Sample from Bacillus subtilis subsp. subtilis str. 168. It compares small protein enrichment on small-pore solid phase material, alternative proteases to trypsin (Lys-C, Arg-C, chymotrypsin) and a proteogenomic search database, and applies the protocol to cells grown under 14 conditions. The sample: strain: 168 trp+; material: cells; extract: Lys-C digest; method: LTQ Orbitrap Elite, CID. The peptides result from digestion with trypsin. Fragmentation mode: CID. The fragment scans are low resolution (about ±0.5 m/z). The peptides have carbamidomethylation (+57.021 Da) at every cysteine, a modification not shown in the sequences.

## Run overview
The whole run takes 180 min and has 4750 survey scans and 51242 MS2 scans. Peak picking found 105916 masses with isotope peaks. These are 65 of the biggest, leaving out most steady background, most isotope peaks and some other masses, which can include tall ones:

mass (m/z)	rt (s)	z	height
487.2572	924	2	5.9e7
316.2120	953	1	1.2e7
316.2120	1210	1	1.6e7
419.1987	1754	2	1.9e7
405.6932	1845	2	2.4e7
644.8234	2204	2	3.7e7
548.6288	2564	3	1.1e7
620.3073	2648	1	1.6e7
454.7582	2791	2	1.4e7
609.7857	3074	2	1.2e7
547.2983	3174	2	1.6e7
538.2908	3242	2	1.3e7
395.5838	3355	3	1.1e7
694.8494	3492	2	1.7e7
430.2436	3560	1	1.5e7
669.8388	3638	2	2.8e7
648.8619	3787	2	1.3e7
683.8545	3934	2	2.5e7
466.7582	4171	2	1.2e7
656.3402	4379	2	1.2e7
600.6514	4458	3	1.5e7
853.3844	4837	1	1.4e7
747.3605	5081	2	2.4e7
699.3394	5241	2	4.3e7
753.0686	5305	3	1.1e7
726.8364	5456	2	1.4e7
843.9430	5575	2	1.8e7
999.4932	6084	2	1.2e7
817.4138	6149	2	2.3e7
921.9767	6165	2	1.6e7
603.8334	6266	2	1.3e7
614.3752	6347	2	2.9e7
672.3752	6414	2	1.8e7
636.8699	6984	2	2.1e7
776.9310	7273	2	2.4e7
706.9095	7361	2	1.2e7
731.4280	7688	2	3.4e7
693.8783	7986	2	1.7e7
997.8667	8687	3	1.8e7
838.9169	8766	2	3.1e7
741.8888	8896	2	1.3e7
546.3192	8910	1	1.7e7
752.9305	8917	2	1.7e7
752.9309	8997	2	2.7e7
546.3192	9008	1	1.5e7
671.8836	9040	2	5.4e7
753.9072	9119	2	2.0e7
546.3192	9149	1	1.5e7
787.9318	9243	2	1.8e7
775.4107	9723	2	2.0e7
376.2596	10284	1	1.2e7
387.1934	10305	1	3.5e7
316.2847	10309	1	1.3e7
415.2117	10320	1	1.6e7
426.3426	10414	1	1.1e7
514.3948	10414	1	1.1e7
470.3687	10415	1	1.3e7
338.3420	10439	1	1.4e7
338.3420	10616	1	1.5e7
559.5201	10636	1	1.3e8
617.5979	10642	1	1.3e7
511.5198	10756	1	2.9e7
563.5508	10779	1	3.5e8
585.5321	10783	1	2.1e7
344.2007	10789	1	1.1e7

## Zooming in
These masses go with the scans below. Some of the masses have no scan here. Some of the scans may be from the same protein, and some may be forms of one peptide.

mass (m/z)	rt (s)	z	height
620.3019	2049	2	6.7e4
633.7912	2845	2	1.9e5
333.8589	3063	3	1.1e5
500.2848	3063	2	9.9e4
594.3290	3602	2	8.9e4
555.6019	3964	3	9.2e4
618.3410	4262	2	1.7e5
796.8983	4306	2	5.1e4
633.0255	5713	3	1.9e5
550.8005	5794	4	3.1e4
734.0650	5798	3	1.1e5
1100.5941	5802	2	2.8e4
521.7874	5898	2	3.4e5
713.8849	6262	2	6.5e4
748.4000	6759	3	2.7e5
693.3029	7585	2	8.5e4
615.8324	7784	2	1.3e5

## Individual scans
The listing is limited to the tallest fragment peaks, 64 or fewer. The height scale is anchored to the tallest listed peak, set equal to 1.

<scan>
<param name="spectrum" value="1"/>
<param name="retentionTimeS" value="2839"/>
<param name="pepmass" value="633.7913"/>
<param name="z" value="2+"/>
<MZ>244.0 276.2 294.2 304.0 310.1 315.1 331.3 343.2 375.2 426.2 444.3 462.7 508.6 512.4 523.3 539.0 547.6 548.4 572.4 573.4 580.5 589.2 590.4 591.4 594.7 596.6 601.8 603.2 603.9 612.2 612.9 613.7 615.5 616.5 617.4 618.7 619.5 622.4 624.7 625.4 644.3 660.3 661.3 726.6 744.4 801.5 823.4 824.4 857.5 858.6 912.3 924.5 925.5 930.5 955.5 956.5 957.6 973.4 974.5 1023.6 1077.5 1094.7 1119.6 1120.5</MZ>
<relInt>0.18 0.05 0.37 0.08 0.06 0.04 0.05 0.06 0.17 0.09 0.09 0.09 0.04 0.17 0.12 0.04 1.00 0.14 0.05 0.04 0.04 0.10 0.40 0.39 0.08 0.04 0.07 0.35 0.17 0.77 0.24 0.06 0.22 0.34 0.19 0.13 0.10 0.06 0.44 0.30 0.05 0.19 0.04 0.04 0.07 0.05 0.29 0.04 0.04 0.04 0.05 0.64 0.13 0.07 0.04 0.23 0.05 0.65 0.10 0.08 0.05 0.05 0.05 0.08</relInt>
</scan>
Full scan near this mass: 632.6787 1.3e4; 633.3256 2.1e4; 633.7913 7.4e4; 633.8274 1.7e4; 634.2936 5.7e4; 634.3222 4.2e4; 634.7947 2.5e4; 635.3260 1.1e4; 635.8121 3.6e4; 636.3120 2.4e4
Fragment annotation:
- 294.2: y2+
- 523.3: y4+
- 660.3: y5+
- 823.4: y6+
- 924.5: y7+
- 462.7: y7++
- 1023.6: y8+
- 512.4: y8++
- 547.6: y9++
- 244.0: b2+
- 343.2: b3+
- 444.3: b4+
- 744.4: b6+
- 973.4: b8+
- 1120.5: b9+
- 276.2: y2-H2O+
- 1077.5: y9-NH3+
- 426.2: b4-H2O+
- 955.5: b8-H2O+
- 956.5: b8-NH3+
- 624.7: precursor-H2O++
- 661.3: y5+ isotope
- 824.4: y6+ isotope
- 925.5: y7+ isotope
- 957.6: b8-NH3+ isotope
- 974.5: b8+ isotope
Best match: (carb)-EAVTYHNDFK [80%]; else other [20%]
Source protein: tRNA-2-methylthio-N(6)-dimethylallyladenosine synthase (miaB, O31778), if the peptide is right

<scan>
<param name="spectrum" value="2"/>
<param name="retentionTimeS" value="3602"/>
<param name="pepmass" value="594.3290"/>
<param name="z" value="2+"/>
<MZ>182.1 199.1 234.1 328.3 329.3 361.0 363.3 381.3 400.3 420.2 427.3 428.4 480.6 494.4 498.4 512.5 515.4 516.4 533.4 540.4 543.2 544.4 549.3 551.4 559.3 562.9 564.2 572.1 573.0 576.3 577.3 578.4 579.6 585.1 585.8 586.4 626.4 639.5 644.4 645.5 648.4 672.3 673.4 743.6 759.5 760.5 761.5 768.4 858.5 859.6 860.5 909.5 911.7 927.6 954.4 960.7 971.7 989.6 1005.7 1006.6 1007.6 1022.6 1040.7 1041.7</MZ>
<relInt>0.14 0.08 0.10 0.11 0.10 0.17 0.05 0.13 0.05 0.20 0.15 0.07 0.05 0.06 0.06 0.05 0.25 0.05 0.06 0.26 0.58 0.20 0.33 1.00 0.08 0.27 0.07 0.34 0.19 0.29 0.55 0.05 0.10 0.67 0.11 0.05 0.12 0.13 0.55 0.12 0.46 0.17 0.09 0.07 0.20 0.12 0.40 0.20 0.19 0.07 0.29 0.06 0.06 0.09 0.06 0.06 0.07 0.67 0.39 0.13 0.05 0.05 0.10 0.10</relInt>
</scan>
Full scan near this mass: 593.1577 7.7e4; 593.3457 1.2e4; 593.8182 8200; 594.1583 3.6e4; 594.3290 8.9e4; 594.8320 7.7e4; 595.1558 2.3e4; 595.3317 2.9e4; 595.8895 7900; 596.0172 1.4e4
Fragment annotation:
- 234.1: y2+
- 363.3: y3+
- 420.2: y4+
- 549.3: y5+
- 648.4: y6+
- 761.5: y7+
- 381.3: y7++
- 860.5: y8+
- 989.6: y9+
- 199.1: b2+
- 328.3: b3+
- 427.3: b4+
- 540.4: b5+
- 639.5: b6+
- 768.4: b7+
- 585.1: precursor-H2O++
Best match: VVEVLVEGESK [99%]
Source protein: tRNA-2-methylthio-N(6)-dimethylallyladenosine synthase (miaB, O31778)

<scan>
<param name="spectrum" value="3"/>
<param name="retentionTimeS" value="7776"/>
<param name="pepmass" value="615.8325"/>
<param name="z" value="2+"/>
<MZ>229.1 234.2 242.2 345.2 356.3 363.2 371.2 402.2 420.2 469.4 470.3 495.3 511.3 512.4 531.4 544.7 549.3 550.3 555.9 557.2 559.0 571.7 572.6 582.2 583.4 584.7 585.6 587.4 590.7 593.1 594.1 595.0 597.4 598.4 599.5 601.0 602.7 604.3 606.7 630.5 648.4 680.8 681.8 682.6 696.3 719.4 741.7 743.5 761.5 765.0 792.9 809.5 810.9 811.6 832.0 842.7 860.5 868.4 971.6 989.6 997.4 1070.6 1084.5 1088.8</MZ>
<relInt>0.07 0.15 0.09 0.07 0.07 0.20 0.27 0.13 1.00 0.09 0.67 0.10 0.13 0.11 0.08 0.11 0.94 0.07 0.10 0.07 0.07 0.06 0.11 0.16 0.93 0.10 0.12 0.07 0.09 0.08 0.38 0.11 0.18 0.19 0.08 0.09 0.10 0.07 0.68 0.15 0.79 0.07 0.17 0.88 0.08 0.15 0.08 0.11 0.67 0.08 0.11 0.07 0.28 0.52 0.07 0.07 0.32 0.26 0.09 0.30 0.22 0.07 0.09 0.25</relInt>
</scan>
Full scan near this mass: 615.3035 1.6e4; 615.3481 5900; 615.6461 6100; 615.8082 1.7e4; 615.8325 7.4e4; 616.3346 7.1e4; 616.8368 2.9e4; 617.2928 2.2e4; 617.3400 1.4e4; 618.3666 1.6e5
Compared with scan 2, this peptide measures about 43.01 Da heavier. Recurring here: scan 2's y2+, y3+, y4+, y5+, y6+, y7+, y8+ and y9+. Moved by the same mass: scan 2's b2+ to 242.2, b3+ to 371.2, b4+ to 470.3, b5+ to 583.4, b6+ to 682.6.
Fragment annotation:
- 234.2: y2+
- 363.2: y3+
- 420.2: y4+
- 549.3: y5+
- 648.4: y6+
- 761.5: y7+
- 860.5: y8+
- 989.6: y9+
- 495.3: y9++
- 544.7: y10++
- 242.2: b2+
- 371.2: b3+
- 470.3: b4+
- 583.4: b5+
- 682.6: b6+
- 811.6: b7+
- 868.4: b8+
- 997.4: b9+
- 1084.5: b10+
- 345.2: y3-H2O+
- 1070.6: y10-H2O+
- 606.7: precursor-H2O++
- 550.3: y5+ isotope
Best match: (carb)-VVEVLVEGESK [90%]
Source protein: tRNA-2-methylthio-N(6)-dimethylallyladenosine synthase (miaB, O31778)

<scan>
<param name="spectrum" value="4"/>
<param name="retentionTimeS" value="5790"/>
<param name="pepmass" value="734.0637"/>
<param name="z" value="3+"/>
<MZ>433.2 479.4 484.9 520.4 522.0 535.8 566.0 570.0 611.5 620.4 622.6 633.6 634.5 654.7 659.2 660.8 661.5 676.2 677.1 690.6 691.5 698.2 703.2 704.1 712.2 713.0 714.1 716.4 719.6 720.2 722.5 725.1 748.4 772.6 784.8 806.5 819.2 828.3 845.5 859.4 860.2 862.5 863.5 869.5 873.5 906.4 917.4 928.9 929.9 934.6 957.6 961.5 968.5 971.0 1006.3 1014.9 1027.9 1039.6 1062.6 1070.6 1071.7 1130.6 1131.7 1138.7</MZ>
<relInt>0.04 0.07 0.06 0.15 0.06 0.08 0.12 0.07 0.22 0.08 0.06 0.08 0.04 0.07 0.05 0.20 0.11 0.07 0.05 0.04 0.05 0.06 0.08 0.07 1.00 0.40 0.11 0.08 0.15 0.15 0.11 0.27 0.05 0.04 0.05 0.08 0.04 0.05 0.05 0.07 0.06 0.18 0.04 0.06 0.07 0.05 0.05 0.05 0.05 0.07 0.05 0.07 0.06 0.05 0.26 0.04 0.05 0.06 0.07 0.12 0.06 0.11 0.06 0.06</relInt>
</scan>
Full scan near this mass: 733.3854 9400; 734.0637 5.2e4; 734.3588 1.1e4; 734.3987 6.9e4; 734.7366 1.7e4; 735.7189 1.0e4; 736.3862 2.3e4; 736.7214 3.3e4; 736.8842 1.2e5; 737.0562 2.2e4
Fragment annotation:
- 719.6: y7+
- 806.5: y8+
- 934.6: y9+
- 1130.6: y11+
- 566.0: y11++
- 622.6: y12++
- 873.5: y16++
- 957.6: b9+
- 1070.6: b10+
- 1071.7: b10+ isotope
- 1131.7: y11+ isotope
Best match: GGNLLDHIHLPVQSGSSEVLK [99%]
Source protein: tRNA-2-methylthio-N(6)-dimethylallyladenosine synthase (miaB, O31778)

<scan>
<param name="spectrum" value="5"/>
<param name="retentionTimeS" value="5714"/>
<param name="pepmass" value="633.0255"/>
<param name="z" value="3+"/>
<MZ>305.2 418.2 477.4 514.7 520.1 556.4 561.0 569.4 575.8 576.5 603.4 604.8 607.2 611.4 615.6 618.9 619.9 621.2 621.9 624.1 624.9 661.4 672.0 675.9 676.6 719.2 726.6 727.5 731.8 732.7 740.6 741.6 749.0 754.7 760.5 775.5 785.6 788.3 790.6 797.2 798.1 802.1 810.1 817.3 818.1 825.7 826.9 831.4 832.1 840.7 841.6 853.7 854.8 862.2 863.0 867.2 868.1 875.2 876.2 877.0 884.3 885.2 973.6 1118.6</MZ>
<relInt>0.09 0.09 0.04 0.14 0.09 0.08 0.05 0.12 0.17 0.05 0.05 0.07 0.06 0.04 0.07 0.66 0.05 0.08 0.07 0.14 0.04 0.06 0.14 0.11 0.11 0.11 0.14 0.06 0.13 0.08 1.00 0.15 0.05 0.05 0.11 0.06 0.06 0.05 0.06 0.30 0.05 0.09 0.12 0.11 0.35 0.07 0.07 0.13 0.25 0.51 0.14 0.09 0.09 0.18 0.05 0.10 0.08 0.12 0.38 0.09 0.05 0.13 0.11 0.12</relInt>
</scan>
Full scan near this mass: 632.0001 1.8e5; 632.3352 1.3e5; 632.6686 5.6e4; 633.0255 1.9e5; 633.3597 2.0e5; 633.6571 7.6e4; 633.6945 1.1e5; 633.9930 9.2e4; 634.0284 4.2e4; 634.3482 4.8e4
Fragment annotation:
- 305.2: y3+
- 418.2: y4+
- 661.4: y6+
- 760.5: y7+
- 575.8: y15+++
- 477.4: b7++
- 569.4: b9++
- 618.9: b10++
- 675.9: b11++
- 740.6: b12++
- 797.2: b13++
- 840.7: b14++
- 876.2: b15++
Best match: (carb)-ERLQRLNALVNEISAK [80%]; else other [20%]
Source protein: tRNA-2-methylthio-N(6)-dimethylallyladenosine synthase (miaB, O31778), if the peptide is right

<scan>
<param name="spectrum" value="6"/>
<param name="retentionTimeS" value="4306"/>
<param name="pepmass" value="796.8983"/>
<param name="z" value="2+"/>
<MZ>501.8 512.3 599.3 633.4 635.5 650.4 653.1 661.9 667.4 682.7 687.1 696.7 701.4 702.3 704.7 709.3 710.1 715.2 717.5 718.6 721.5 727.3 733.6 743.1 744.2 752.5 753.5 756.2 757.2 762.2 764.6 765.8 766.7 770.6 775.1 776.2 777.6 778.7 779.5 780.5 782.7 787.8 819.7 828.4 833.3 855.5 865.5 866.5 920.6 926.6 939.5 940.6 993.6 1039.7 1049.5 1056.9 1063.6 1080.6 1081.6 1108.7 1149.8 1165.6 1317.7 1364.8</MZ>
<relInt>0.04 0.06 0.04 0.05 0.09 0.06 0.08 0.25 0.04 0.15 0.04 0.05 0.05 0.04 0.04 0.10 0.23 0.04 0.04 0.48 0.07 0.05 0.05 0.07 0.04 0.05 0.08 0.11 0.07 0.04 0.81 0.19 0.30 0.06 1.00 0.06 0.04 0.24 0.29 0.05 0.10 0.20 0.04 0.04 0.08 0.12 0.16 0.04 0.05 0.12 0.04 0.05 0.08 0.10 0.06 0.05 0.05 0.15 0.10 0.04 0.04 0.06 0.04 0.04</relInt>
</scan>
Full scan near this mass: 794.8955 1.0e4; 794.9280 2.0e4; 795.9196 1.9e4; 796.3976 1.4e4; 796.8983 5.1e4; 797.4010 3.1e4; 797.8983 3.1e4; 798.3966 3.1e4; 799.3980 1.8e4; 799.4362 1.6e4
Fragment annotation:
- 635.5: y5+
- 855.5: y7+
- 926.6: y8+
- 1039.7: y9+
- 1364.8: y12+
- 667.4: b6+
- 650.4: b6-NH3+
- 721.5: b7-NH3+
- 777.6: b8-H2O+
- 940.6: b9-H2O+
- 787.8: precursor-H2O++
Best match: NNPDILAGYTEKSK(carb) [35%]; else other [65%]
Source protein: tRNA-2-methylthio-N(6)-dimethylallyladenosine synthase (miaB, O31778), if the peptide is right

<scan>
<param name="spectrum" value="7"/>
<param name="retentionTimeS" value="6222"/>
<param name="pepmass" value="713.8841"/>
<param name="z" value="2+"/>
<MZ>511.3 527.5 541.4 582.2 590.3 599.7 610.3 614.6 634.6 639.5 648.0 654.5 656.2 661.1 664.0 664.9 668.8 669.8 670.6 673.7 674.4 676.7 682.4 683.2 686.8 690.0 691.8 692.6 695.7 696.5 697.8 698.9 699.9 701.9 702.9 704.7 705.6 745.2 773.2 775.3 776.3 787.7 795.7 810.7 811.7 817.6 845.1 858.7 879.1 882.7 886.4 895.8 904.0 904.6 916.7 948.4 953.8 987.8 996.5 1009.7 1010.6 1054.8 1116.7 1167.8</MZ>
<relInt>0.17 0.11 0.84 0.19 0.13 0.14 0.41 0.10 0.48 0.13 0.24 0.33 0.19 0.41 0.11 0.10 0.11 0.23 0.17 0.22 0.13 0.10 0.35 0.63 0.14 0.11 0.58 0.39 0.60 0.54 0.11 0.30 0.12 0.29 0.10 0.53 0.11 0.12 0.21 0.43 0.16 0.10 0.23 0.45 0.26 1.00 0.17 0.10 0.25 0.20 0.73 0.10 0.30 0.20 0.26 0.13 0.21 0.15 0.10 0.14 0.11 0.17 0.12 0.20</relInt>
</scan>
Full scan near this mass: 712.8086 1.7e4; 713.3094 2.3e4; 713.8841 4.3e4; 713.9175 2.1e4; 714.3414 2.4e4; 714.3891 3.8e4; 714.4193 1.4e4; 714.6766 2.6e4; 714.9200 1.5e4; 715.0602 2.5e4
Fragment annotation:
- 541.4: y5+
- 654.5: y6+
- 817.6: y7+
- 916.7: y8+
- 987.8: y9+
- 1116.7: y10+
- 511.3: b4+
- 610.3: b5+
- 886.4: b7+
- 704.7: precursor-H2O++
Best match: YFEAVYIPPSLK [99%]
Source protein: tRNA-2-methylthio-N(6)-dimethylallyladenosine synthase (miaB, O31778)

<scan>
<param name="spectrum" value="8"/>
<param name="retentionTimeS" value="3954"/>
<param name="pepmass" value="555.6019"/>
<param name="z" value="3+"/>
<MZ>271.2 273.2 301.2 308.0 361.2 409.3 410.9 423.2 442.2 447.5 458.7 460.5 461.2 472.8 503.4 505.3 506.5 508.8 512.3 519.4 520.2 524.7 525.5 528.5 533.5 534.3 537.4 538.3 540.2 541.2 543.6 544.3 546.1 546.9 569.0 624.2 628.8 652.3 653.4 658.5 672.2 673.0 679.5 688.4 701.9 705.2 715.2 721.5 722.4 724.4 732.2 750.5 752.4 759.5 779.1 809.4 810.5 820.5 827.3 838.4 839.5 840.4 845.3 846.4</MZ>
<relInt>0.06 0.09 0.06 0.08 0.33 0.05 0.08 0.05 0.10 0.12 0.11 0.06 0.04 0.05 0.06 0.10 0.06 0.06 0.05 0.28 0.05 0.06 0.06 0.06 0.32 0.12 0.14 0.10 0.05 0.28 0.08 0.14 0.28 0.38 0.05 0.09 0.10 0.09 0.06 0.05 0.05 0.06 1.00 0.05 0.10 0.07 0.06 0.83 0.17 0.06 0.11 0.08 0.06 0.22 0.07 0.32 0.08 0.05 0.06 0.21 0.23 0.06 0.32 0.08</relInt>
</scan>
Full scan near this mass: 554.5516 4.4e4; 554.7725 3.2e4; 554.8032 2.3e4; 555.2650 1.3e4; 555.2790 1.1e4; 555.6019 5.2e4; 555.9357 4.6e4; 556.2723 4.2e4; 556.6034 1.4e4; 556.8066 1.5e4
Fragment annotation:
- 461.2: y4+
- 624.2: y5+
- 721.5: y6+
- 361.2: y6++
- 820.5: y7+
- 410.9: y7++
- 628.8: y10++
- 679.5: y11++
- 759.5: y12++
- 308.0: b2+
- 409.3: b3+
- 732.2: b5+
- 845.3: b6+
- 722.4: y6+ isotope
- 846.4: b6+ isotope
Best match: FCTYCIVPYTRGK [99%]
Source protein: tRNA-2-methylthio-N(6)-dimethylallyladenosine synthase (miaB, O31778)

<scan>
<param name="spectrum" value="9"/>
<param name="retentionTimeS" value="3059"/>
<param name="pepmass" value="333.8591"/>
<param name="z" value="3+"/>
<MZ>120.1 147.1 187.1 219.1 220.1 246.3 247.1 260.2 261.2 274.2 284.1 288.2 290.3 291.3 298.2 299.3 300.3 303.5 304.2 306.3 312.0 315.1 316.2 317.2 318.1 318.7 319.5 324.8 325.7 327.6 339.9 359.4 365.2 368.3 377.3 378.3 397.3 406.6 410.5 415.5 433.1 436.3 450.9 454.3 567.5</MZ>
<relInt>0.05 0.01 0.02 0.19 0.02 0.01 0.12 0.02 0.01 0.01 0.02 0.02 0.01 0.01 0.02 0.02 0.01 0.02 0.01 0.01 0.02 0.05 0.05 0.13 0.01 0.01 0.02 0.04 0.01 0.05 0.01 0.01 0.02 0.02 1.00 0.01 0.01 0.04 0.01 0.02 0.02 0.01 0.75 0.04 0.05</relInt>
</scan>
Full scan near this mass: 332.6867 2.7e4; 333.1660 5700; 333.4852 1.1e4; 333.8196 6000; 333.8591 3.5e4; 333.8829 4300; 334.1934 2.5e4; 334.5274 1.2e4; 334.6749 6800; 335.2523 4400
Fragment annotation:
- 454.3: y4+
- 567.5: y5+
- 284.1: y5++
- 377.3: y7++
- 450.9: y8++
- 247.1: b2+
- 219.1: a2+
- 120.1: F immonium
Best match: VFGELGHLK [99%]
Source protein: tRNA-2-methylthio-N(6)-dimethylallyladenosine synthase (miaB, O31778)

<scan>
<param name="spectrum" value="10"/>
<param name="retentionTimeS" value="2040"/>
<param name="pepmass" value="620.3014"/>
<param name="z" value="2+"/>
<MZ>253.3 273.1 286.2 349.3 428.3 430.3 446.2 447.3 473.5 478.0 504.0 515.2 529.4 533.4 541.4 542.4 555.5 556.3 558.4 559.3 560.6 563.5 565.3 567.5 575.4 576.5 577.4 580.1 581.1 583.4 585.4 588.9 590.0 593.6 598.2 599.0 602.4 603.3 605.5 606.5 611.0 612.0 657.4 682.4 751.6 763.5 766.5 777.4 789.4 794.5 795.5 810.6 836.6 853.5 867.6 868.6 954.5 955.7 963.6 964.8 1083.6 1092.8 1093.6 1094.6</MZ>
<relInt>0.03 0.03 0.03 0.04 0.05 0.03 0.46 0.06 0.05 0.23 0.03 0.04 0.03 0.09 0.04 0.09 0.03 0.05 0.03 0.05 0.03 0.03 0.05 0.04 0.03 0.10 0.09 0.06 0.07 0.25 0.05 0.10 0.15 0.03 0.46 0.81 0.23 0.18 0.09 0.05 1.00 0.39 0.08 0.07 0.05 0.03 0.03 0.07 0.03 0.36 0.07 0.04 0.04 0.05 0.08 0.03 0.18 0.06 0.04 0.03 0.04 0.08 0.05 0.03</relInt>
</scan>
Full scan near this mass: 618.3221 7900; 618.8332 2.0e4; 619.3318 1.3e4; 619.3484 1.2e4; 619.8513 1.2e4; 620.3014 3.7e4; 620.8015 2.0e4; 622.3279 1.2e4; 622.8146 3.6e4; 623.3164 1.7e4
Fragment annotation:
- 349.3: y3+
- 446.2: y4+
- 583.4: y5+
- 682.4: y6+
- 810.6: y7+
- 867.6: y8+
- 954.5: y9+
- 478.0: y9++
- 1083.6: y10+
- 542.4: y10++
- 286.2: b2+
- 430.3: b4+
- 558.4: b5+
- 657.4: b6+
- 794.5: b7+
- 1093.6: b10+
- 428.3: y4-H2O+
- 565.3: y5-H2O+
- 533.4: y10-H2O++
- 541.4: b5-NH3+
- 777.4: b7-NH3+
- 611.0: precursor-H2O++
- 447.3: y4+ isotope
- 795.5: b7+ isotope
- 868.6: y8+ isotope
- 955.7: y9+ isotope
- 1094.6: b10+ isotope
Best match: (carb)-LESGQVHPSDK [85%]; else other [15%]
Source protein: tRNA-2-methylthio-N(6)-dimethylallyladenosine synthase (miaB, O31778)

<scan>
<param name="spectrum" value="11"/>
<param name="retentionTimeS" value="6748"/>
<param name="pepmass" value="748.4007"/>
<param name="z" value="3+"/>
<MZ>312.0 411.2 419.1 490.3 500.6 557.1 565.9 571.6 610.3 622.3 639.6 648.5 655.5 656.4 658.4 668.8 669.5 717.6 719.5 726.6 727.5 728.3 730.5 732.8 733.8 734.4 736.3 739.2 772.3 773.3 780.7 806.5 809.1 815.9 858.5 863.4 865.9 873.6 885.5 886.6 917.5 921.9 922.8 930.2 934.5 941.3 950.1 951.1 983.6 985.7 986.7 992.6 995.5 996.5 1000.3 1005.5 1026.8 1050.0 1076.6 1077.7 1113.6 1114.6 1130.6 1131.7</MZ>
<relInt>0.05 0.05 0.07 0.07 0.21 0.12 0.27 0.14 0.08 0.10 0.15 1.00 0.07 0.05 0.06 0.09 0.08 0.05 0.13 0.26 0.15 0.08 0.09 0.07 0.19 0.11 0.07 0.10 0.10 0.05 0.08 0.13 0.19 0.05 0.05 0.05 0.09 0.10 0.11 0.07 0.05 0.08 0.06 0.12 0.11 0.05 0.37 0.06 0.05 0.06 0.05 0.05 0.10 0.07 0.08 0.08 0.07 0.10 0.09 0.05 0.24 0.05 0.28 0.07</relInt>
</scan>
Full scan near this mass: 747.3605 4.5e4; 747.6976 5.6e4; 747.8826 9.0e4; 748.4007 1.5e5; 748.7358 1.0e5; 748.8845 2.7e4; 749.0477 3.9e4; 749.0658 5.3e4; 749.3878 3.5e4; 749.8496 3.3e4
Against scan 4, the neutral mass is about 43.01 Da heavier. The peaks in common include that scan's y7+, y8+, y9+, y11+, y11++, y12++ and y16++. Shifted by that mass: scan 4's b10+ to 1113.6.
Fragment annotation:
- 719.5: y7+
- 806.5: y8+
- 934.5: y9+
- 1130.6: y11+
- 565.9: y11++
- 622.3: y12++
- 815.9: y15++
- 873.6: y16++
- 930.2: y17++
- 863.4: b8+
- 1113.6: b10+
- 655.5: b12++
- 992.6: b19++
- 917.5: y9-NH3+
- 1114.6: b10+ isotope
- 1131.7: y11+ isotope
Best match: (carb)-GGNLLDHIHLPVQSGSSEVLK [60%]; else other [40%]
Source protein: tRNA-2-methylthio-N(6)-dimethylallyladenosine synthase (miaB, O31778), if the peptide is right

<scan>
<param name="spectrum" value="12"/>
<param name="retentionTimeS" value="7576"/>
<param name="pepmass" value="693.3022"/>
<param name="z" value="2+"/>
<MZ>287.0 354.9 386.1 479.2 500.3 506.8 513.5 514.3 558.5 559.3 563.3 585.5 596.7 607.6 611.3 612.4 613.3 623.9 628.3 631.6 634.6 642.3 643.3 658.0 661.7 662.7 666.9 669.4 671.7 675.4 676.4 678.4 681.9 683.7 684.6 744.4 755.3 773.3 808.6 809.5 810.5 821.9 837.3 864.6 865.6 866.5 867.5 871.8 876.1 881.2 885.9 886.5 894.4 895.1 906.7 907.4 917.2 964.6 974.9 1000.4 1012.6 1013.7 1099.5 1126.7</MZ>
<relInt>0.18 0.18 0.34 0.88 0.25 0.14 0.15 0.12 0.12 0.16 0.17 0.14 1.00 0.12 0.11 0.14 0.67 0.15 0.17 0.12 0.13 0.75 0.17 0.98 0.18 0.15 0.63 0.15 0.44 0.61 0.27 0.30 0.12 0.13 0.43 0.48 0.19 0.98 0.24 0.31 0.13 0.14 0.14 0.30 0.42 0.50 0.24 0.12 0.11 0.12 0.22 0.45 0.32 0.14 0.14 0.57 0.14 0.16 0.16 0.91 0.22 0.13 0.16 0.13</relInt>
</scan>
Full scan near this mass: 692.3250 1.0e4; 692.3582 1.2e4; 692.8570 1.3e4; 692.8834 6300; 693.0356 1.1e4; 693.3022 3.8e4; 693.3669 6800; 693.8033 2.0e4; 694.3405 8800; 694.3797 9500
Fragment annotation:
- 479.2: y4+
- 642.3: y5+
- 773.3: y6+
- 886.5: y7+
- 1000.4: y8+
- 1099.5: y9+
- 386.1: b3+
- 500.3: b4+
- 613.3: b5+
- 744.4: b6+
- 907.4: b7+
- 755.3: y6-H2O+
- 684.6: precursor-H2O++
Best match: (carb)-GWVNIMYGCDK [85%]; else other [15%]
Source protein: tRNA-2-methylthio-N(6)-dimethylallyladenosine synthase (miaB, O31778)

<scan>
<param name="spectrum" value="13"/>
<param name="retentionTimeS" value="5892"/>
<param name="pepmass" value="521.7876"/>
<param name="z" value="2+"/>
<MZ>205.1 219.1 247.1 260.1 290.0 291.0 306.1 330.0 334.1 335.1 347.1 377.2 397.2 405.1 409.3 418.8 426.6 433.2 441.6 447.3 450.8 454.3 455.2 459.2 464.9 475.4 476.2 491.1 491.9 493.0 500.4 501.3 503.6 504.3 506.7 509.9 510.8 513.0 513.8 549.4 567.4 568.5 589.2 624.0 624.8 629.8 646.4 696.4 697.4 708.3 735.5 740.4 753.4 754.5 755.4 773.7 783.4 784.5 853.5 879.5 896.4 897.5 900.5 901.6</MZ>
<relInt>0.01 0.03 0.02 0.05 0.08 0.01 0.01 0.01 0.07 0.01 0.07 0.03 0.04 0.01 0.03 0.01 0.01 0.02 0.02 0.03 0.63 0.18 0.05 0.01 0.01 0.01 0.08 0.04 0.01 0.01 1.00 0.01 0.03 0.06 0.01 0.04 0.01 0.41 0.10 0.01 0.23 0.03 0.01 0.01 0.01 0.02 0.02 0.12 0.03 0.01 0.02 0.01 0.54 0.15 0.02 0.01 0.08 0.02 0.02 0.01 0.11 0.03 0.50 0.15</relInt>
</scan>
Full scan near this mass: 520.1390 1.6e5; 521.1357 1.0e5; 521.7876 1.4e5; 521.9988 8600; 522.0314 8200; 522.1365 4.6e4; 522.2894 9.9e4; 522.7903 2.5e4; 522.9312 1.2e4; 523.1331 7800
Against scan 9, the neutral mass is about 43.01 Da heavier. Shared peaks include scan 9's y4+, y5+, y7++ and y8++. Shifted by that mass: that scan's b2+ to 290.0.
Fragment annotation:
- 260.1: y2+
- 397.2: y3+
- 454.3: y4+
- 567.4: y5+
- 696.4: y6+
- 753.4: y7+
- 377.2: y7++
- 900.5: y8+
- 450.8: y8++
- 290.0: b2+
- 347.1: b3+
- 476.2: b4+
- 783.4: b7+
- 896.4: b8+
- 513.0: precursor-H2O++
- 455.2: y4+ isotope
- 568.5: y5+ isotope
- 697.4: y6+ isotope
- 754.5: y7+ isotope
- 784.5: b7+ isotope
- 897.5: b8+ isotope
- 901.6: y8+ isotope
Best match: (carb)-VFGELGHLK [85%]; else other [15%]
Source protein: tRNA-2-methylthio-N(6)-dimethylallyladenosine synthase (miaB, O31778)

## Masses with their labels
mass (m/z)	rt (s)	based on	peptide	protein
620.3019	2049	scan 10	(carb)-LESGQVHPSDK	miaB
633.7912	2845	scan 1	(carb)-EAVTYHNDFK (uncertain)	miaB, if the peptide is right
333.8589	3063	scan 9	VFGELGHLK	miaB
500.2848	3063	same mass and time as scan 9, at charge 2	VFGELGHLK	miaB
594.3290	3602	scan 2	VVEVLVEGESK	miaB
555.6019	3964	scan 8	FCTYCIVPYTRGK	miaB
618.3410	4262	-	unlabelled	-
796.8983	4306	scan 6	NNPDILAGYTEKSK(carb) (only a guess)	miaB, if the peptide is right
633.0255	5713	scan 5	(carb)-ERLQRLNALVNEISAK (uncertain)	miaB, if the peptide is right
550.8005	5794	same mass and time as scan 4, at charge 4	GGNLLDHIHLPVQSGSSEVLK	miaB
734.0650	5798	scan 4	GGNLLDHIHLPVQSGSSEVLK	miaB
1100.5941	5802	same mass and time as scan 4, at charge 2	GGNLLDHIHLPVQSGSSEVLK	miaB
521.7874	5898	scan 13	(carb)-VFGELGHLK	miaB
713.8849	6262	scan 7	YFEAVYIPPSLK	miaB
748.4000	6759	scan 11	(carb)-GGNLLDHIHLPVQSGSSEVLK (uncertain)	miaB, if the peptide is right
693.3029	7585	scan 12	(carb)-GWVNIMYGCDK	miaB
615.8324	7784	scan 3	(carb)-VVEVLVEGESK	miaB

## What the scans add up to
- Scans 2, 3, 4, 7, 8, 9, 10, 12 and 13: 7 peptides of tRNA-2-methylthio-N(6)-dimethylallyladenosine synthase (miaB, O31778). These scans cover residues 7-17, 26-37, 121-129, 213-236, 317-337 and 446-456 of its 509 residues. Scans 1, 5, 6 and 11 may belong here too.